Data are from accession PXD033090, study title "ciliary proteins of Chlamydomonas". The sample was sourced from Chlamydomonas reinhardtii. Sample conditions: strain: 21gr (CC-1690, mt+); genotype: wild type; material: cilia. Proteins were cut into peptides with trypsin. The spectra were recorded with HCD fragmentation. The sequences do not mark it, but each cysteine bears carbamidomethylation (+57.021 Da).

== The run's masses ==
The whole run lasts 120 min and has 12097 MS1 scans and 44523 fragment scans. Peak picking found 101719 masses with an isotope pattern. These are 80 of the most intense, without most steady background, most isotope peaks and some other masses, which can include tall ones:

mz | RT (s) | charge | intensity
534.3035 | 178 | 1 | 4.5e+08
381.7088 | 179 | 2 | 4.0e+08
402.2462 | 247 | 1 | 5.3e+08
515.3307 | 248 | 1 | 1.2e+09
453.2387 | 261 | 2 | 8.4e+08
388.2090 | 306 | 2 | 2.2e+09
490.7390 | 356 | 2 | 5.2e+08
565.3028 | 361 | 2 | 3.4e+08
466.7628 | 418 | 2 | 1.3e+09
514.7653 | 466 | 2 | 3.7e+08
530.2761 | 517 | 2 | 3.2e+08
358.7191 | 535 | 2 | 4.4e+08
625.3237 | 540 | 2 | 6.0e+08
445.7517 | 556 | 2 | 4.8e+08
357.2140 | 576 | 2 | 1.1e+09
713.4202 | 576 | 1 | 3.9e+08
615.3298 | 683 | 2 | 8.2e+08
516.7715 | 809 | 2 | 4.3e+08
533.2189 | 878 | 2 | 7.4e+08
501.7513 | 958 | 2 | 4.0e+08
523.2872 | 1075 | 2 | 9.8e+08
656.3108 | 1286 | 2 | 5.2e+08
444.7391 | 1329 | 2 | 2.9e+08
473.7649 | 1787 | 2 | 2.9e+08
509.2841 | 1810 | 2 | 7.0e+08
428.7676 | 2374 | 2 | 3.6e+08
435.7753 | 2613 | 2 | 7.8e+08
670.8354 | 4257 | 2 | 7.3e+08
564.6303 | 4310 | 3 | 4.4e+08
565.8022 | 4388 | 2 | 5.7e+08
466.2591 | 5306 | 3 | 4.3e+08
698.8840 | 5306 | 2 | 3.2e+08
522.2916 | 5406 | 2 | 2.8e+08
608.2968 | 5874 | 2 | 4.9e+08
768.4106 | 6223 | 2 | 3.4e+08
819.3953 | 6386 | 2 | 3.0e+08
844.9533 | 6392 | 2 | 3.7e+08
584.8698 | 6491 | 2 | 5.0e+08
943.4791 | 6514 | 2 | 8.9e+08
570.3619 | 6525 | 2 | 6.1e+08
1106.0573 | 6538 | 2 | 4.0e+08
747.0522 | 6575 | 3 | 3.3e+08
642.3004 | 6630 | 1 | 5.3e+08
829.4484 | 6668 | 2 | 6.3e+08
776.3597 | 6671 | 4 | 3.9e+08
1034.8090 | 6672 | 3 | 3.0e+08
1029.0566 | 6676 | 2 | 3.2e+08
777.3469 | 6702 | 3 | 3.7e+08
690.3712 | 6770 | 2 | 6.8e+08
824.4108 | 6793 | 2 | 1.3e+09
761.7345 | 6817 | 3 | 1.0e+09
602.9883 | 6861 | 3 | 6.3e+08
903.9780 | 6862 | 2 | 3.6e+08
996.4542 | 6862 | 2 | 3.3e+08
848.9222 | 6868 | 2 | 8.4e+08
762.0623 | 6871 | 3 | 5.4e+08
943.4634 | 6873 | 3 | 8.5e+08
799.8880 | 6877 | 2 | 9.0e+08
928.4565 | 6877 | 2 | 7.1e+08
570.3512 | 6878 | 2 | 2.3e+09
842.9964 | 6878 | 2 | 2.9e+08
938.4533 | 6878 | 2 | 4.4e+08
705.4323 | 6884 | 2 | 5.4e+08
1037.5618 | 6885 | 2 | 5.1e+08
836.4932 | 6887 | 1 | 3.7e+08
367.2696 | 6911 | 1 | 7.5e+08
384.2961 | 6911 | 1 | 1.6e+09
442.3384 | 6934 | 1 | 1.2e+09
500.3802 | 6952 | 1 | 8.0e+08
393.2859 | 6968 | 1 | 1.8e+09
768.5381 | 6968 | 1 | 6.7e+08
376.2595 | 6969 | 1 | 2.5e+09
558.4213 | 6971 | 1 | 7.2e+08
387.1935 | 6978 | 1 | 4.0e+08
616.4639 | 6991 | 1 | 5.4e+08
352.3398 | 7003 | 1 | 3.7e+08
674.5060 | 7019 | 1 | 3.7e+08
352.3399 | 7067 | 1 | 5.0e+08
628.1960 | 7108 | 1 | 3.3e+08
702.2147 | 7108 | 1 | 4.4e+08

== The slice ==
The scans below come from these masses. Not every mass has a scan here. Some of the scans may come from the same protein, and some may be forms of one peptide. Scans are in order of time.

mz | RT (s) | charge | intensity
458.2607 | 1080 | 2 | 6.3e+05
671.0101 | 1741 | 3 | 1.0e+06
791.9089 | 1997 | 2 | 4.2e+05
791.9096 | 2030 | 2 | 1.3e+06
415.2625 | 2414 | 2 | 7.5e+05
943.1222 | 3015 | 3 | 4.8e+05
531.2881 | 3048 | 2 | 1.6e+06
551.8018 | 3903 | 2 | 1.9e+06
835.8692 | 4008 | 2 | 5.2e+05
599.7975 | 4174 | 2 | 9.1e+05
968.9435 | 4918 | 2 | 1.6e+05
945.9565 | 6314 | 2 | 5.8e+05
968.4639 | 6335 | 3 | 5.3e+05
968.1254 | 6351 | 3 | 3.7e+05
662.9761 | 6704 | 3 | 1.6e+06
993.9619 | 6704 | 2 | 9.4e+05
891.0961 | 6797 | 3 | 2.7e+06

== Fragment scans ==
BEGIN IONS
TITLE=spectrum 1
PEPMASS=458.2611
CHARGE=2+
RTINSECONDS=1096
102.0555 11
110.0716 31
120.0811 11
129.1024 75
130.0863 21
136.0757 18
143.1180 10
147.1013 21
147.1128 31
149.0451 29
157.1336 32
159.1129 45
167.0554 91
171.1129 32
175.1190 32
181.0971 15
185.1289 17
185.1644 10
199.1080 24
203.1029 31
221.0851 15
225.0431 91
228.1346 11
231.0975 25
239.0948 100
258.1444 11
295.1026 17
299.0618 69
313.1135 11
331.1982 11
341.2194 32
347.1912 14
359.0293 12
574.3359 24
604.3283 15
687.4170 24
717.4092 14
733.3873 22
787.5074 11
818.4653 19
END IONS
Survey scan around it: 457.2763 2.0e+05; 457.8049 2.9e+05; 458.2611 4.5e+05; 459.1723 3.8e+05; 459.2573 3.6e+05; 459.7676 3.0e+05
Peptide candidates:
* PTLASVAEK [confident]
Protein: 1,3-beta-glucan synthase (CHLRE_13g574900v5, A0A2K3CZX6)
Peak identities: 147.1128 [y1], 347.1912 [y3], 604.3283 [y6], 717.4092 [y7], 818.4653 [y8], 199.1080 [b2], 129.1024 [y1-H2O], 130.0863 [y1-NH3], 258.1444 [y2-H2O], 181.0971 [b2-H2O], 171.1129 [a2], 102.0555 [imm(E)]

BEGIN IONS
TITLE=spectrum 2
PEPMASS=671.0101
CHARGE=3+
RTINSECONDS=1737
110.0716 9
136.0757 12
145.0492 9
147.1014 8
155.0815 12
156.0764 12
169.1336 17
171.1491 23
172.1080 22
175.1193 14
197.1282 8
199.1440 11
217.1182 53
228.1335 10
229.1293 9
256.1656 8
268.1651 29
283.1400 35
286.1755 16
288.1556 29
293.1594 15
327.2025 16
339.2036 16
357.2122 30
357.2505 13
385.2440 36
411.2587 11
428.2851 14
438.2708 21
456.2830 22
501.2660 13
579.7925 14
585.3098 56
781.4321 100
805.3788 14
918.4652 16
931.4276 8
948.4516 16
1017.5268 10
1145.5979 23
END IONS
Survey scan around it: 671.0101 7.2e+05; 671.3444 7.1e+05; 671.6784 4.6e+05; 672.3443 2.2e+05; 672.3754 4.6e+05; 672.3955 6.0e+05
Peptide candidates:
* QEHGPATIGGPGQPVPQGQR [tentative]
Protein: 1,3-beta-glucan synthase (CHLRE_13g574900v5, A0A2K3CZX6), if the peptide is right
Peak identities: 175.1193 [y1], 585.3098 [y5], 293.1594 [y5^2], 781.4321 [y7], 948.4516 [b10], 931.4276 [b10-NH3], 228.1335 [int IGG], 268.1651 [int ATI-H2O], 283.1400 [int PGQ], 286.1755 [int ATI], 110.0716 [imm(H)]

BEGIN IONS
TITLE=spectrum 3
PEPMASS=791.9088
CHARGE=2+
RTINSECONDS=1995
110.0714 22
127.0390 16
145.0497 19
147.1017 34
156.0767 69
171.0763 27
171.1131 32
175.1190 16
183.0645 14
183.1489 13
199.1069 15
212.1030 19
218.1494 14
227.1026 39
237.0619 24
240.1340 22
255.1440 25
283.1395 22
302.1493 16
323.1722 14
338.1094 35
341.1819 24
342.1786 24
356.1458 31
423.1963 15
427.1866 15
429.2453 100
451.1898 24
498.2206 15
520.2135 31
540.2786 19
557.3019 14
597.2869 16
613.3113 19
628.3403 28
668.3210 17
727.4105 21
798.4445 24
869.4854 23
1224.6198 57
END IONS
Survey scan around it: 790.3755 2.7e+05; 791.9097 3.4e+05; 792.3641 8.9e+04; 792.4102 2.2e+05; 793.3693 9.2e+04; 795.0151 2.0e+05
Peptide candidates:
* LGSTPEEAAVAQPNAK [confident]
Protein: 1,3-beta-glucan synthase (CHLRE_13g574900v5, A0A2K3CZX6)
Peak identities: 218.1494 [y2], 429.2453 [y4], 557.3019 [y5], 628.3403 [y6], 727.4105 [y7], 798.4445 [y8], 869.4854 [y9], 1224.6198 [y12], 171.1131 [b2], 540.2786 [y5-NH3], 240.1340 [b3-H2O], 341.1819 [b4-H2O], 283.1395 [int PNA], 356.1458 [int PEE], 498.2206 [int PEEAA], 597.2869 [int PEEAAV]

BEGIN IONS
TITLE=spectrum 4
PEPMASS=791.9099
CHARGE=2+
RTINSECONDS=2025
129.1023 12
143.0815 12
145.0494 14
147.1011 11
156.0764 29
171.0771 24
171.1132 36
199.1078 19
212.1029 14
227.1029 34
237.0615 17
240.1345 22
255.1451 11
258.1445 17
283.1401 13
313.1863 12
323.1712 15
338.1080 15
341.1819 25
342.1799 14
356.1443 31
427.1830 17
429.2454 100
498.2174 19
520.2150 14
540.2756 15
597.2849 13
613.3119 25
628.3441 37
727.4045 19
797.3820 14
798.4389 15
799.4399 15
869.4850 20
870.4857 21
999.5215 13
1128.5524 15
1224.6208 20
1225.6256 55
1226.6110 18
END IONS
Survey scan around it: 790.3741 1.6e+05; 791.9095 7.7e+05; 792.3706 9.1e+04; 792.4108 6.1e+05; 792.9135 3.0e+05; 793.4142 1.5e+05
Same precursor as scan 3. Shared peaks include that scan's b2, y4, y6, y7, y8, y9 and y12.
Peptide candidates:
* LGSTPEEAAVAQPNAK [confident]
Protein: 1,3-beta-glucan synthase (CHLRE_13g574900v5, A0A2K3CZX6)
Peak identities: 429.2454 [y4], 628.3441 [y6], 727.4045 [y7], 798.4389 [y8], 869.4850 [y9], 1224.6208 [y12], 171.1132 [b2], 258.1445 [b3], 129.1023 [y1-H2O], 540.2756 [y5-NH3], 240.1345 [b3-H2O], 341.1819 [b4-H2O], 283.1401 [int PNA], 313.1863 [int AAVA], 356.1443 [int PEE], 427.1830 [int PEEA], 498.2174 [int PEEAA], 597.2849 [int PEEAAV], 799.4399 [y8+i], 870.4857 [y9+i]

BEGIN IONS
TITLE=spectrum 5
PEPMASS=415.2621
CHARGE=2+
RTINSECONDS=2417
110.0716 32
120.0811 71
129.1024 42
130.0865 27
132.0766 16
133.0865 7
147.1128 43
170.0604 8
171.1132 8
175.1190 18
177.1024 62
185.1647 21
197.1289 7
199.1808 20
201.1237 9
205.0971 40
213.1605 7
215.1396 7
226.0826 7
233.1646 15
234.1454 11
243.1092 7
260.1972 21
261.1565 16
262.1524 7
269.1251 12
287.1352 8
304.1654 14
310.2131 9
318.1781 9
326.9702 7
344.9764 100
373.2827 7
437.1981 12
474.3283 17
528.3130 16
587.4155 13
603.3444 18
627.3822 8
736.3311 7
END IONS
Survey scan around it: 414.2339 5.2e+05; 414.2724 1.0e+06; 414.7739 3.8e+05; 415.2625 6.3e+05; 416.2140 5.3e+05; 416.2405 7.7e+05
Peptide candidates:
* NQLTLLK [confident]
Protein: 1,3-beta-glucan synthase (CHLRE_13g574900v5, A0A2K3CZX6)
Peak identities: 147.1128 [y1], 260.1972 [y2], 373.2827 [y3], 474.3283 [y4], 587.4155 [y5], 243.1092 [b2], 129.1024 [y1-H2O], 130.0865 [y1-NH3], 226.0826 [b2-NH3]

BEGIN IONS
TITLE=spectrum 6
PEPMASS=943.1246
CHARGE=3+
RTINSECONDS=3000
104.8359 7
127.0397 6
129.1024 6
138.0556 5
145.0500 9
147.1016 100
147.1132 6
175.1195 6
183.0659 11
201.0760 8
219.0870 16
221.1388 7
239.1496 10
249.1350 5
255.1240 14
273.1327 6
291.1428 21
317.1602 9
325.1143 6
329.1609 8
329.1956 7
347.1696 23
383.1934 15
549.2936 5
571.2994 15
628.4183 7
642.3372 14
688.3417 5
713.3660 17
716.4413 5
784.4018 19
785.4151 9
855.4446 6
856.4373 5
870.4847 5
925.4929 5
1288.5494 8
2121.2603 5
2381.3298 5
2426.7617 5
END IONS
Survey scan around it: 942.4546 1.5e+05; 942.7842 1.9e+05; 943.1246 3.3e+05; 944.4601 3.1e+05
Peptide candidates:
* KVVNTQQALDQAGANDDDSAAAAGGQGPR as its M+2 isotope [fairly confident]
Protein: 1,3-beta-glucan synthase (CHLRE_13g574900v5, A0A2K3CZX6)
Peak identities: 175.1195 [y1], 329.1956 [y3], 571.2994 [y6], 642.3372 [y7], 713.3660 [y8], 784.4018 [y9], 855.4446 [y10], 549.2936 [b10^2]

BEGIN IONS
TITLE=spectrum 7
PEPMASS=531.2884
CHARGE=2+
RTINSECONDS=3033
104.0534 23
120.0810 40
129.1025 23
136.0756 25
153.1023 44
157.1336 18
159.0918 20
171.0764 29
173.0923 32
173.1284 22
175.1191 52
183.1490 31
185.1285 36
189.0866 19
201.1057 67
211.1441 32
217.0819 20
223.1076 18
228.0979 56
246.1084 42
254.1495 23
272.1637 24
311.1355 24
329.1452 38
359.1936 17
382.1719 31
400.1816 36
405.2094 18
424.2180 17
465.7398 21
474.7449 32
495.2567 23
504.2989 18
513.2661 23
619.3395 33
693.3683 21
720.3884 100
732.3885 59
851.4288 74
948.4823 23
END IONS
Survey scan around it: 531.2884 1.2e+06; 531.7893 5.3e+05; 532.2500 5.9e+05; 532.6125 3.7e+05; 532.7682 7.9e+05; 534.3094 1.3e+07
Peptide candidates:
* LPMTTITER [confident]
Protein: 1,3-beta-glucan synthase (CHLRE_13g574900v5, A0A2K3CZX6)
Peak identities: 175.1191 [y1], 405.2094 [y3], 619.3395 [y5], 720.3884 [y6], 851.4288 [y7], 948.4823 [y8], 474.7449 [y8^2], 211.1441 [b2], 465.7398 [y8-H2O^2], 183.1490 [a2], 104.0534 [imm(M)]

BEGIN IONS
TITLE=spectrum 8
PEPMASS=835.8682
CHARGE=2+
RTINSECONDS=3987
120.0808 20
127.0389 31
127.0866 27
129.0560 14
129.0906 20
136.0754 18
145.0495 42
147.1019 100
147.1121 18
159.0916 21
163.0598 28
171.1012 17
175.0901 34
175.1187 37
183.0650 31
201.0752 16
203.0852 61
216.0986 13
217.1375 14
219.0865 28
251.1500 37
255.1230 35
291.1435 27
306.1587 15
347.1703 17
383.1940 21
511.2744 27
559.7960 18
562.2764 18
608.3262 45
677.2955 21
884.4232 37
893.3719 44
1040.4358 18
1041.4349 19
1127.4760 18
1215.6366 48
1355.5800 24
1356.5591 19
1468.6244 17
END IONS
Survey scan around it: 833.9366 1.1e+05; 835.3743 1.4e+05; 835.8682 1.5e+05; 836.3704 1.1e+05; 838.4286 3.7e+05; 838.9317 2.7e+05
Peptide candidates:
* AMLGGNSFSEDQQMR [confident]
Protein: 1,3-beta-glucan synthase (CHLRE_13g574900v5, A0A2K3CZX6)
Peak identities: 175.1187 [y1], 306.1587 [y2], 562.2764 [y4], 677.2955 [y5], 893.3719 [y7], 1040.4358 [y8], 1127.4760 [y9], 1355.5800 [y12], 1468.6244 [y13], 203.0852 [b2], 175.0901 [a2], 120.0808 [imm(F)], 1041.4349 [y8+i]

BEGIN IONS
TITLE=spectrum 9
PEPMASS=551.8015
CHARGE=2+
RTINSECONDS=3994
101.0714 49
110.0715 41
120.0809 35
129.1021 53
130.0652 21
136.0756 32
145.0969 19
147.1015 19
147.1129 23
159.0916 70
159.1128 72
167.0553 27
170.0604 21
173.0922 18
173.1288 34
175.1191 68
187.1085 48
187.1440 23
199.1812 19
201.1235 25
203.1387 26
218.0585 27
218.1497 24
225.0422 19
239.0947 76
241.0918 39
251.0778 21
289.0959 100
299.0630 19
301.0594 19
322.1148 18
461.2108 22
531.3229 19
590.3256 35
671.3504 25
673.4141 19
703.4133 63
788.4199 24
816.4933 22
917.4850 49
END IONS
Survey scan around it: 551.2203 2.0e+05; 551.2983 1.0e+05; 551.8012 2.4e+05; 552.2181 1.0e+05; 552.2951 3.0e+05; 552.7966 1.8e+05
Peptide candidates:
* HPPEPLQTAL [tentative]
* WNELTIQAK [doubtful]
More than one peptide fits the precursor and some of the fragments.
Protein: 1,3-beta-glucan synthase (CHLRE_13g574900v5, A0A2K3CZX6), if the peptide is right
Peak identities, assuming the first: 203.1387 [y2], 461.2108 [b4], 671.3504 [b6], 101.0714 [imm(Q)], 110.0715 [imm(H)]

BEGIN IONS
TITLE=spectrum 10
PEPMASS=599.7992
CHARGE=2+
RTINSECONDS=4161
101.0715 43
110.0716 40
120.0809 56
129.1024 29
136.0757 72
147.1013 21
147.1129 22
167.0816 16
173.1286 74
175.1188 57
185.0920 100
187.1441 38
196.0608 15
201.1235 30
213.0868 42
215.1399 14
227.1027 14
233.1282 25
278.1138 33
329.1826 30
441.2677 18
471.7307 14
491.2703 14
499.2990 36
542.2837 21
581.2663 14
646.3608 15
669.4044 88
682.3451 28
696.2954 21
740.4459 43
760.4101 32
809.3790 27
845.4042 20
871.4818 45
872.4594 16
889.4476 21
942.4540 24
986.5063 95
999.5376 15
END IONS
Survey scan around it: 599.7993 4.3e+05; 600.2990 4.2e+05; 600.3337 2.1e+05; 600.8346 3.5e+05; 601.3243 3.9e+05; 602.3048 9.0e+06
Peptide candidates:
* DPPENFPNIR [confident]
Protein: 1,3-beta-glucan synthase (CHLRE_13g574900v5, A0A2K3CZX6)
Peak identities: 175.1188 [y1], 499.2990 [y4], 646.3608 [y5], 760.4101 [y6], 889.4476 [y7], 986.5063 [y8], 542.2837 [y9^2], 213.0868 [b2], 185.0920 [a2], 120.0809 [imm(F)]

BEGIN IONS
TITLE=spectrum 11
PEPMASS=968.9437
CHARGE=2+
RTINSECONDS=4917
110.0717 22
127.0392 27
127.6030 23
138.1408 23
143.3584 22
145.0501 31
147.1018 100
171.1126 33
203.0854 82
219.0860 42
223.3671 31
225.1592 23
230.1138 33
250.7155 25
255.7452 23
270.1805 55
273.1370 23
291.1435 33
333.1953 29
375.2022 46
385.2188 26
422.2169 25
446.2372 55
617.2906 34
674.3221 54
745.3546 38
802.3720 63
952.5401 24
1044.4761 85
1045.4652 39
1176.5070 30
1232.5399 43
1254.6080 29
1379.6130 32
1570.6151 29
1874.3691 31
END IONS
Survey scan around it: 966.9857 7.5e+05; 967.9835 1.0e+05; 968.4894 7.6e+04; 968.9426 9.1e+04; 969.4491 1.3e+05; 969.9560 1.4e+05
Peptide candidates:
* MALQNFGMGGGAGAGGNAGGGGK [fairly confident]
Protein: 1,3-beta-glucan synthase (CHLRE_13g574900v5, A0A2K3CZX6)
Peak identities: 375.2022 [y5], 446.2372 [y6], 617.2906 [y8], 674.3221 [y9], 745.3546 [y10], 802.3720 [y11], 1044.4761 [y15], 1232.5399 [y17], 1379.6130 [y18], 203.0854 [b2]

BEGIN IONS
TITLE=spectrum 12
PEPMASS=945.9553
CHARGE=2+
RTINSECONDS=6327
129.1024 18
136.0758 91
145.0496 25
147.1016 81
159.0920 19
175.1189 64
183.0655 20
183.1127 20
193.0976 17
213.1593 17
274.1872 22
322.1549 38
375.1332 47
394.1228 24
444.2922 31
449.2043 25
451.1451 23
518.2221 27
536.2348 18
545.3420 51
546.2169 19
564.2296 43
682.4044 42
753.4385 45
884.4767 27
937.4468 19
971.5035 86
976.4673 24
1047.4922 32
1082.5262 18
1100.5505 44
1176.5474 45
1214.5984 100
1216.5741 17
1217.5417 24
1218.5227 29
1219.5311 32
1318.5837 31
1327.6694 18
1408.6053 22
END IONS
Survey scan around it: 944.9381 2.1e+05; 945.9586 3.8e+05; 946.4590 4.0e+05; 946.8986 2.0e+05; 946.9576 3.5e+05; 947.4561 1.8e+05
Peptide candidates:
* LGYDDINESMAHTGIVR [confident]
Protein: 1,3-beta-glucan synthase (CHLRE_13g574900v5, A0A2K3CZX6)
Peak identities: 175.1189 [y1], 274.1872 [y2], 444.2922 [y4], 545.3420 [y5], 682.4044 [y6], 753.4385 [y7], 884.4767 [y8], 971.5035 [y9], 1100.5505 [y10], 1214.5984 [y11], 1327.6694 [y12], 449.2043 [b4], 564.2296 [b5], 1082.5262 [y10-H2O], 546.2169 [b5-H2O], 536.2348 [a5], 937.4468 [p-NH3^2], 213.1593 [int IV], 394.1228 [int YDD], 451.1451 [int GYDD], 136.0758 [imm(Y)]

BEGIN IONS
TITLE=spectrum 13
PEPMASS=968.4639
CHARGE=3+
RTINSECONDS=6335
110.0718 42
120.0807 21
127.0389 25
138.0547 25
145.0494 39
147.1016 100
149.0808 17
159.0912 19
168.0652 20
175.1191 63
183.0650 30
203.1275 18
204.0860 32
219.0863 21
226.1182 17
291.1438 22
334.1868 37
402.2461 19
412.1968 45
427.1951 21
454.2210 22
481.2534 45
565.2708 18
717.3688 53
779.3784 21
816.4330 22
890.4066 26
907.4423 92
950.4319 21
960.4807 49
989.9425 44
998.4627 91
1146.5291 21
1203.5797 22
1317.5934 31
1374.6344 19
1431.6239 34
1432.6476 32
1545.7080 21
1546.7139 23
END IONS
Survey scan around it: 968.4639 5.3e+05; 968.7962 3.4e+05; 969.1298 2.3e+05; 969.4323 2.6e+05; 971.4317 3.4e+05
Peptide candidates:
* PVHFPSNQPPQQNGGGGGGEGSVWENLR as its M+1 isotope [fairly confident]
Protein: 1,3-beta-glucan synthase (CHLRE_13g574900v5, A0A2K3CZX6)
Peak identities: 175.1191 [y1], 402.2461 [y3], 717.3688 [y5], 816.4330 [y6], 960.4807 [y8], 1203.5797 [y11], 1317.5934 [y13], 1374.6344 [y14], 1545.7080 [y16], 998.4627 [y20^2], 334.1868 [b3], 481.2534 [b4], 779.3784 [b7], 907.4423 [b8], 454.2210 [b8^2], 565.2708 [y10-NH3^2], 989.9425 [y20-NH3^2], 890.4066 [b8-NH3], 226.1182 [int QP], 427.1951 [int PSNQ], 110.0718 [imm(H)], 120.0807 [imm(F)], 159.0912 [imm(W)], 1546.7139 [y16+i]

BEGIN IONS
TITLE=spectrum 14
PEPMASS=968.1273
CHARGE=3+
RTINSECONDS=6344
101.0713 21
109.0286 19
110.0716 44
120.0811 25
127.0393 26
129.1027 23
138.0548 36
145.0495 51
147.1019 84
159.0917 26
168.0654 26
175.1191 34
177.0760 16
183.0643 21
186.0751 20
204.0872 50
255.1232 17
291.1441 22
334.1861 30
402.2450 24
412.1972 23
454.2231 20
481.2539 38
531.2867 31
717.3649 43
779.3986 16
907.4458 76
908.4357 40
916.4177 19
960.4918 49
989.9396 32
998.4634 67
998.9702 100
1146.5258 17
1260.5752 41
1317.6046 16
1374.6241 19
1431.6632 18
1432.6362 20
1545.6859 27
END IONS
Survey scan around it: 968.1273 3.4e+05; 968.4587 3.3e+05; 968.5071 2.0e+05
Peptide candidates:
* PVHFPSNQPPQQNGGGGGGEGSVWENLR [confident]
Protein: 1,3-beta-glucan synthase (CHLRE_13g574900v5, A0A2K3CZX6)
Peak identities: 175.1191 [y1], 402.2450 [y3], 531.2867 [y4], 717.3649 [y5], 960.4918 [y8], 1260.5752 [y12], 1317.6046 [y13], 1374.6241 [y14], 1431.6632 [y15], 1545.6859 [y16], 998.4634 [y20^2], 334.1861 [b3], 481.2539 [b4], 779.3986 [b7], 907.4458 [b8], 454.2231 [b8^2], 989.9396 [y20-NH3^2], 101.0713 [imm(Q)], 110.0716 [imm(H)], 120.0811 [imm(F)], 159.0917 [imm(W)], 998.9702 [y20^2+i]

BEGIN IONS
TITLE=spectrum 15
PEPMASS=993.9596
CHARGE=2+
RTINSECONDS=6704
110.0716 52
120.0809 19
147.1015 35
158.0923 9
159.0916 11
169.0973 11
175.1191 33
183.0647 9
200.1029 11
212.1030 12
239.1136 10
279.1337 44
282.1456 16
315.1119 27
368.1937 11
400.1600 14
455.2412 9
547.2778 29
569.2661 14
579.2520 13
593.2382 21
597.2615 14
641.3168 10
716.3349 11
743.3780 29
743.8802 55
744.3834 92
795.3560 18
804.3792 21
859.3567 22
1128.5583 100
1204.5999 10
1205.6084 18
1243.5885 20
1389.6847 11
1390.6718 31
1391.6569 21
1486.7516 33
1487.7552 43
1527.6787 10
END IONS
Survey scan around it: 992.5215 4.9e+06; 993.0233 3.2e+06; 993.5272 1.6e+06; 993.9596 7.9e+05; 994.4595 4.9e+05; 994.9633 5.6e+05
Peptide candidates:
* GTAETHFDPQVAADWWR [fairly confident]
Protein: 1,3-beta-glucan synthase (CHLRE_13g574900v5, A0A2K3CZX6)
Peak identities: 175.1191 [y1], 547.2778 [y3], 804.3792 [y6], 1128.5583 [y9], 1243.5885 [y10], 597.2615 [b6], 859.3567 [b8], 158.0923 [y1-NH3], 212.1030 [b3-H2O], 579.2520 [b6-H2O], 569.2661 [a6], 400.1600 [int HFD], 110.0716 [imm(H)], 120.0809 [imm(F)], 159.0916 [imm(W)]

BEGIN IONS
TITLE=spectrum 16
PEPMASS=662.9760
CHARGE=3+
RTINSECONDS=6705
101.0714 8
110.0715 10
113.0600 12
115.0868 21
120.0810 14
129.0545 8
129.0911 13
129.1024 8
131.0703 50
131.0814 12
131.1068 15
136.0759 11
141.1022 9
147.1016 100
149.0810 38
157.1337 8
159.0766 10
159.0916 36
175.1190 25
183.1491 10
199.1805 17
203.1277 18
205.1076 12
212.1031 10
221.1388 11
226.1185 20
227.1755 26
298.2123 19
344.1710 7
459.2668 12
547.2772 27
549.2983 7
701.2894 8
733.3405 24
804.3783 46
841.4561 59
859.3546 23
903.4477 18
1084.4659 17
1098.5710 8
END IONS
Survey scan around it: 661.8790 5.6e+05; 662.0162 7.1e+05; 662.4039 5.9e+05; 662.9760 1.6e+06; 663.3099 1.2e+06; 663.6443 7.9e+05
The same neutral mass as scan 15, in a different charge state and at about the same time. The peaks in common include scan 15's b8, y1, y3 and y6.
Peptide candidates:
* GTAETHFDPQVAADWWR [fairly confident]
Protein: 1,3-beta-glucan synthase (CHLRE_13g574900v5, A0A2K3CZX6)
Peak identities: 175.1190 [y1], 547.2772 [y3], 733.3405 [y5], 804.3783 [y6], 903.4477 [y7], 159.0766 [b2], 859.3546 [b8], 1084.4659 [b10], 344.1710 [y2-NH3], 212.1031 [b3-H2O], 131.0814 [a2], 101.0714 [imm(Q)], 110.0715 [imm(H)], 120.0810 [imm(F)], 159.0916 [imm(W)]

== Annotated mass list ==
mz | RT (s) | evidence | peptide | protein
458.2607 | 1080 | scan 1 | PTLASVAEK | 1,3-beta-glucan synthase (A0A2K3CZX6)
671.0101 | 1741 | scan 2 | QEHGPATIGGPGQPVPQGQR (uncertain) | 1,3-beta-glucan synthase (A0A2K3CZX6), if the peptide is right
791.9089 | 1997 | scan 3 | LGSTPEEAAVAQPNAK | 1,3-beta-glucan synthase (A0A2K3CZX6)
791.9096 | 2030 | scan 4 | LGSTPEEAAVAQPNAK | 1,3-beta-glucan synthase (A0A2K3CZX6)
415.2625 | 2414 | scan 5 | NQLTLLK | 1,3-beta-glucan synthase (A0A2K3CZX6)
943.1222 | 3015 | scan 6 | KVVNTQQALDQAGANDDDSAAAAGGQGPR as its M+2 isotope | 1,3-beta-glucan synthase (A0A2K3CZX6)
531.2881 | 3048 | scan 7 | LPMTTITER | 1,3-beta-glucan synthase (A0A2K3CZX6)
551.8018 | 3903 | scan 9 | HPPEPLQTAL (only a guess) | 1,3-beta-glucan synthase (A0A2K3CZX6), if the peptide is right
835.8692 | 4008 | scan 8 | AMLGGNSFSEDQQMR | 1,3-beta-glucan synthase (A0A2K3CZX6)
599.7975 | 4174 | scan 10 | DPPENFPNIR | 1,3-beta-glucan synthase (A0A2K3CZX6)
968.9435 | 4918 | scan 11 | MALQNFGMGGGAGAGGNAGGGGK | 1,3-beta-glucan synthase (A0A2K3CZX6)
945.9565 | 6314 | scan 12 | LGYDDINESMAHTGIVR | 1,3-beta-glucan synthase (A0A2K3CZX6)
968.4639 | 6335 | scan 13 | PVHFPSNQPPQQNGGGGGGEGSVWENLR as its M+1 isotope | 1,3-beta-glucan synthase (A0A2K3CZX6)
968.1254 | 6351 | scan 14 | PVHFPSNQPPQQNGGGGGGEGSVWENLR | 1,3-beta-glucan synthase (A0A2K3CZX6)
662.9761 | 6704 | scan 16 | GTAETHFDPQVAADWWR | 1,3-beta-glucan synthase (A0A2K3CZX6)
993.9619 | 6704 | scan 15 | GTAETHFDPQVAADWWR | 1,3-beta-glucan synthase (A0A2K3CZX6)
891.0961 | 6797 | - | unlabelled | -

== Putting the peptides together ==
- Scans 1, 3, 4, 5, 6, 7, 8, 10, 11, 12, 13, 14, 15 and 16: 11 peptides of 1,3-beta-glucan synthase (CHLRE_13g574900v5, A0A2K3CZX6). These scans cover residues 2-44, 114-129, 427-436, 534-550, 583-599, 963-969, 1007-1035, 1061-1083, 1116-1124 and 1142-1150 of its 3592 residues. Scans 2 and 9 may belong here too.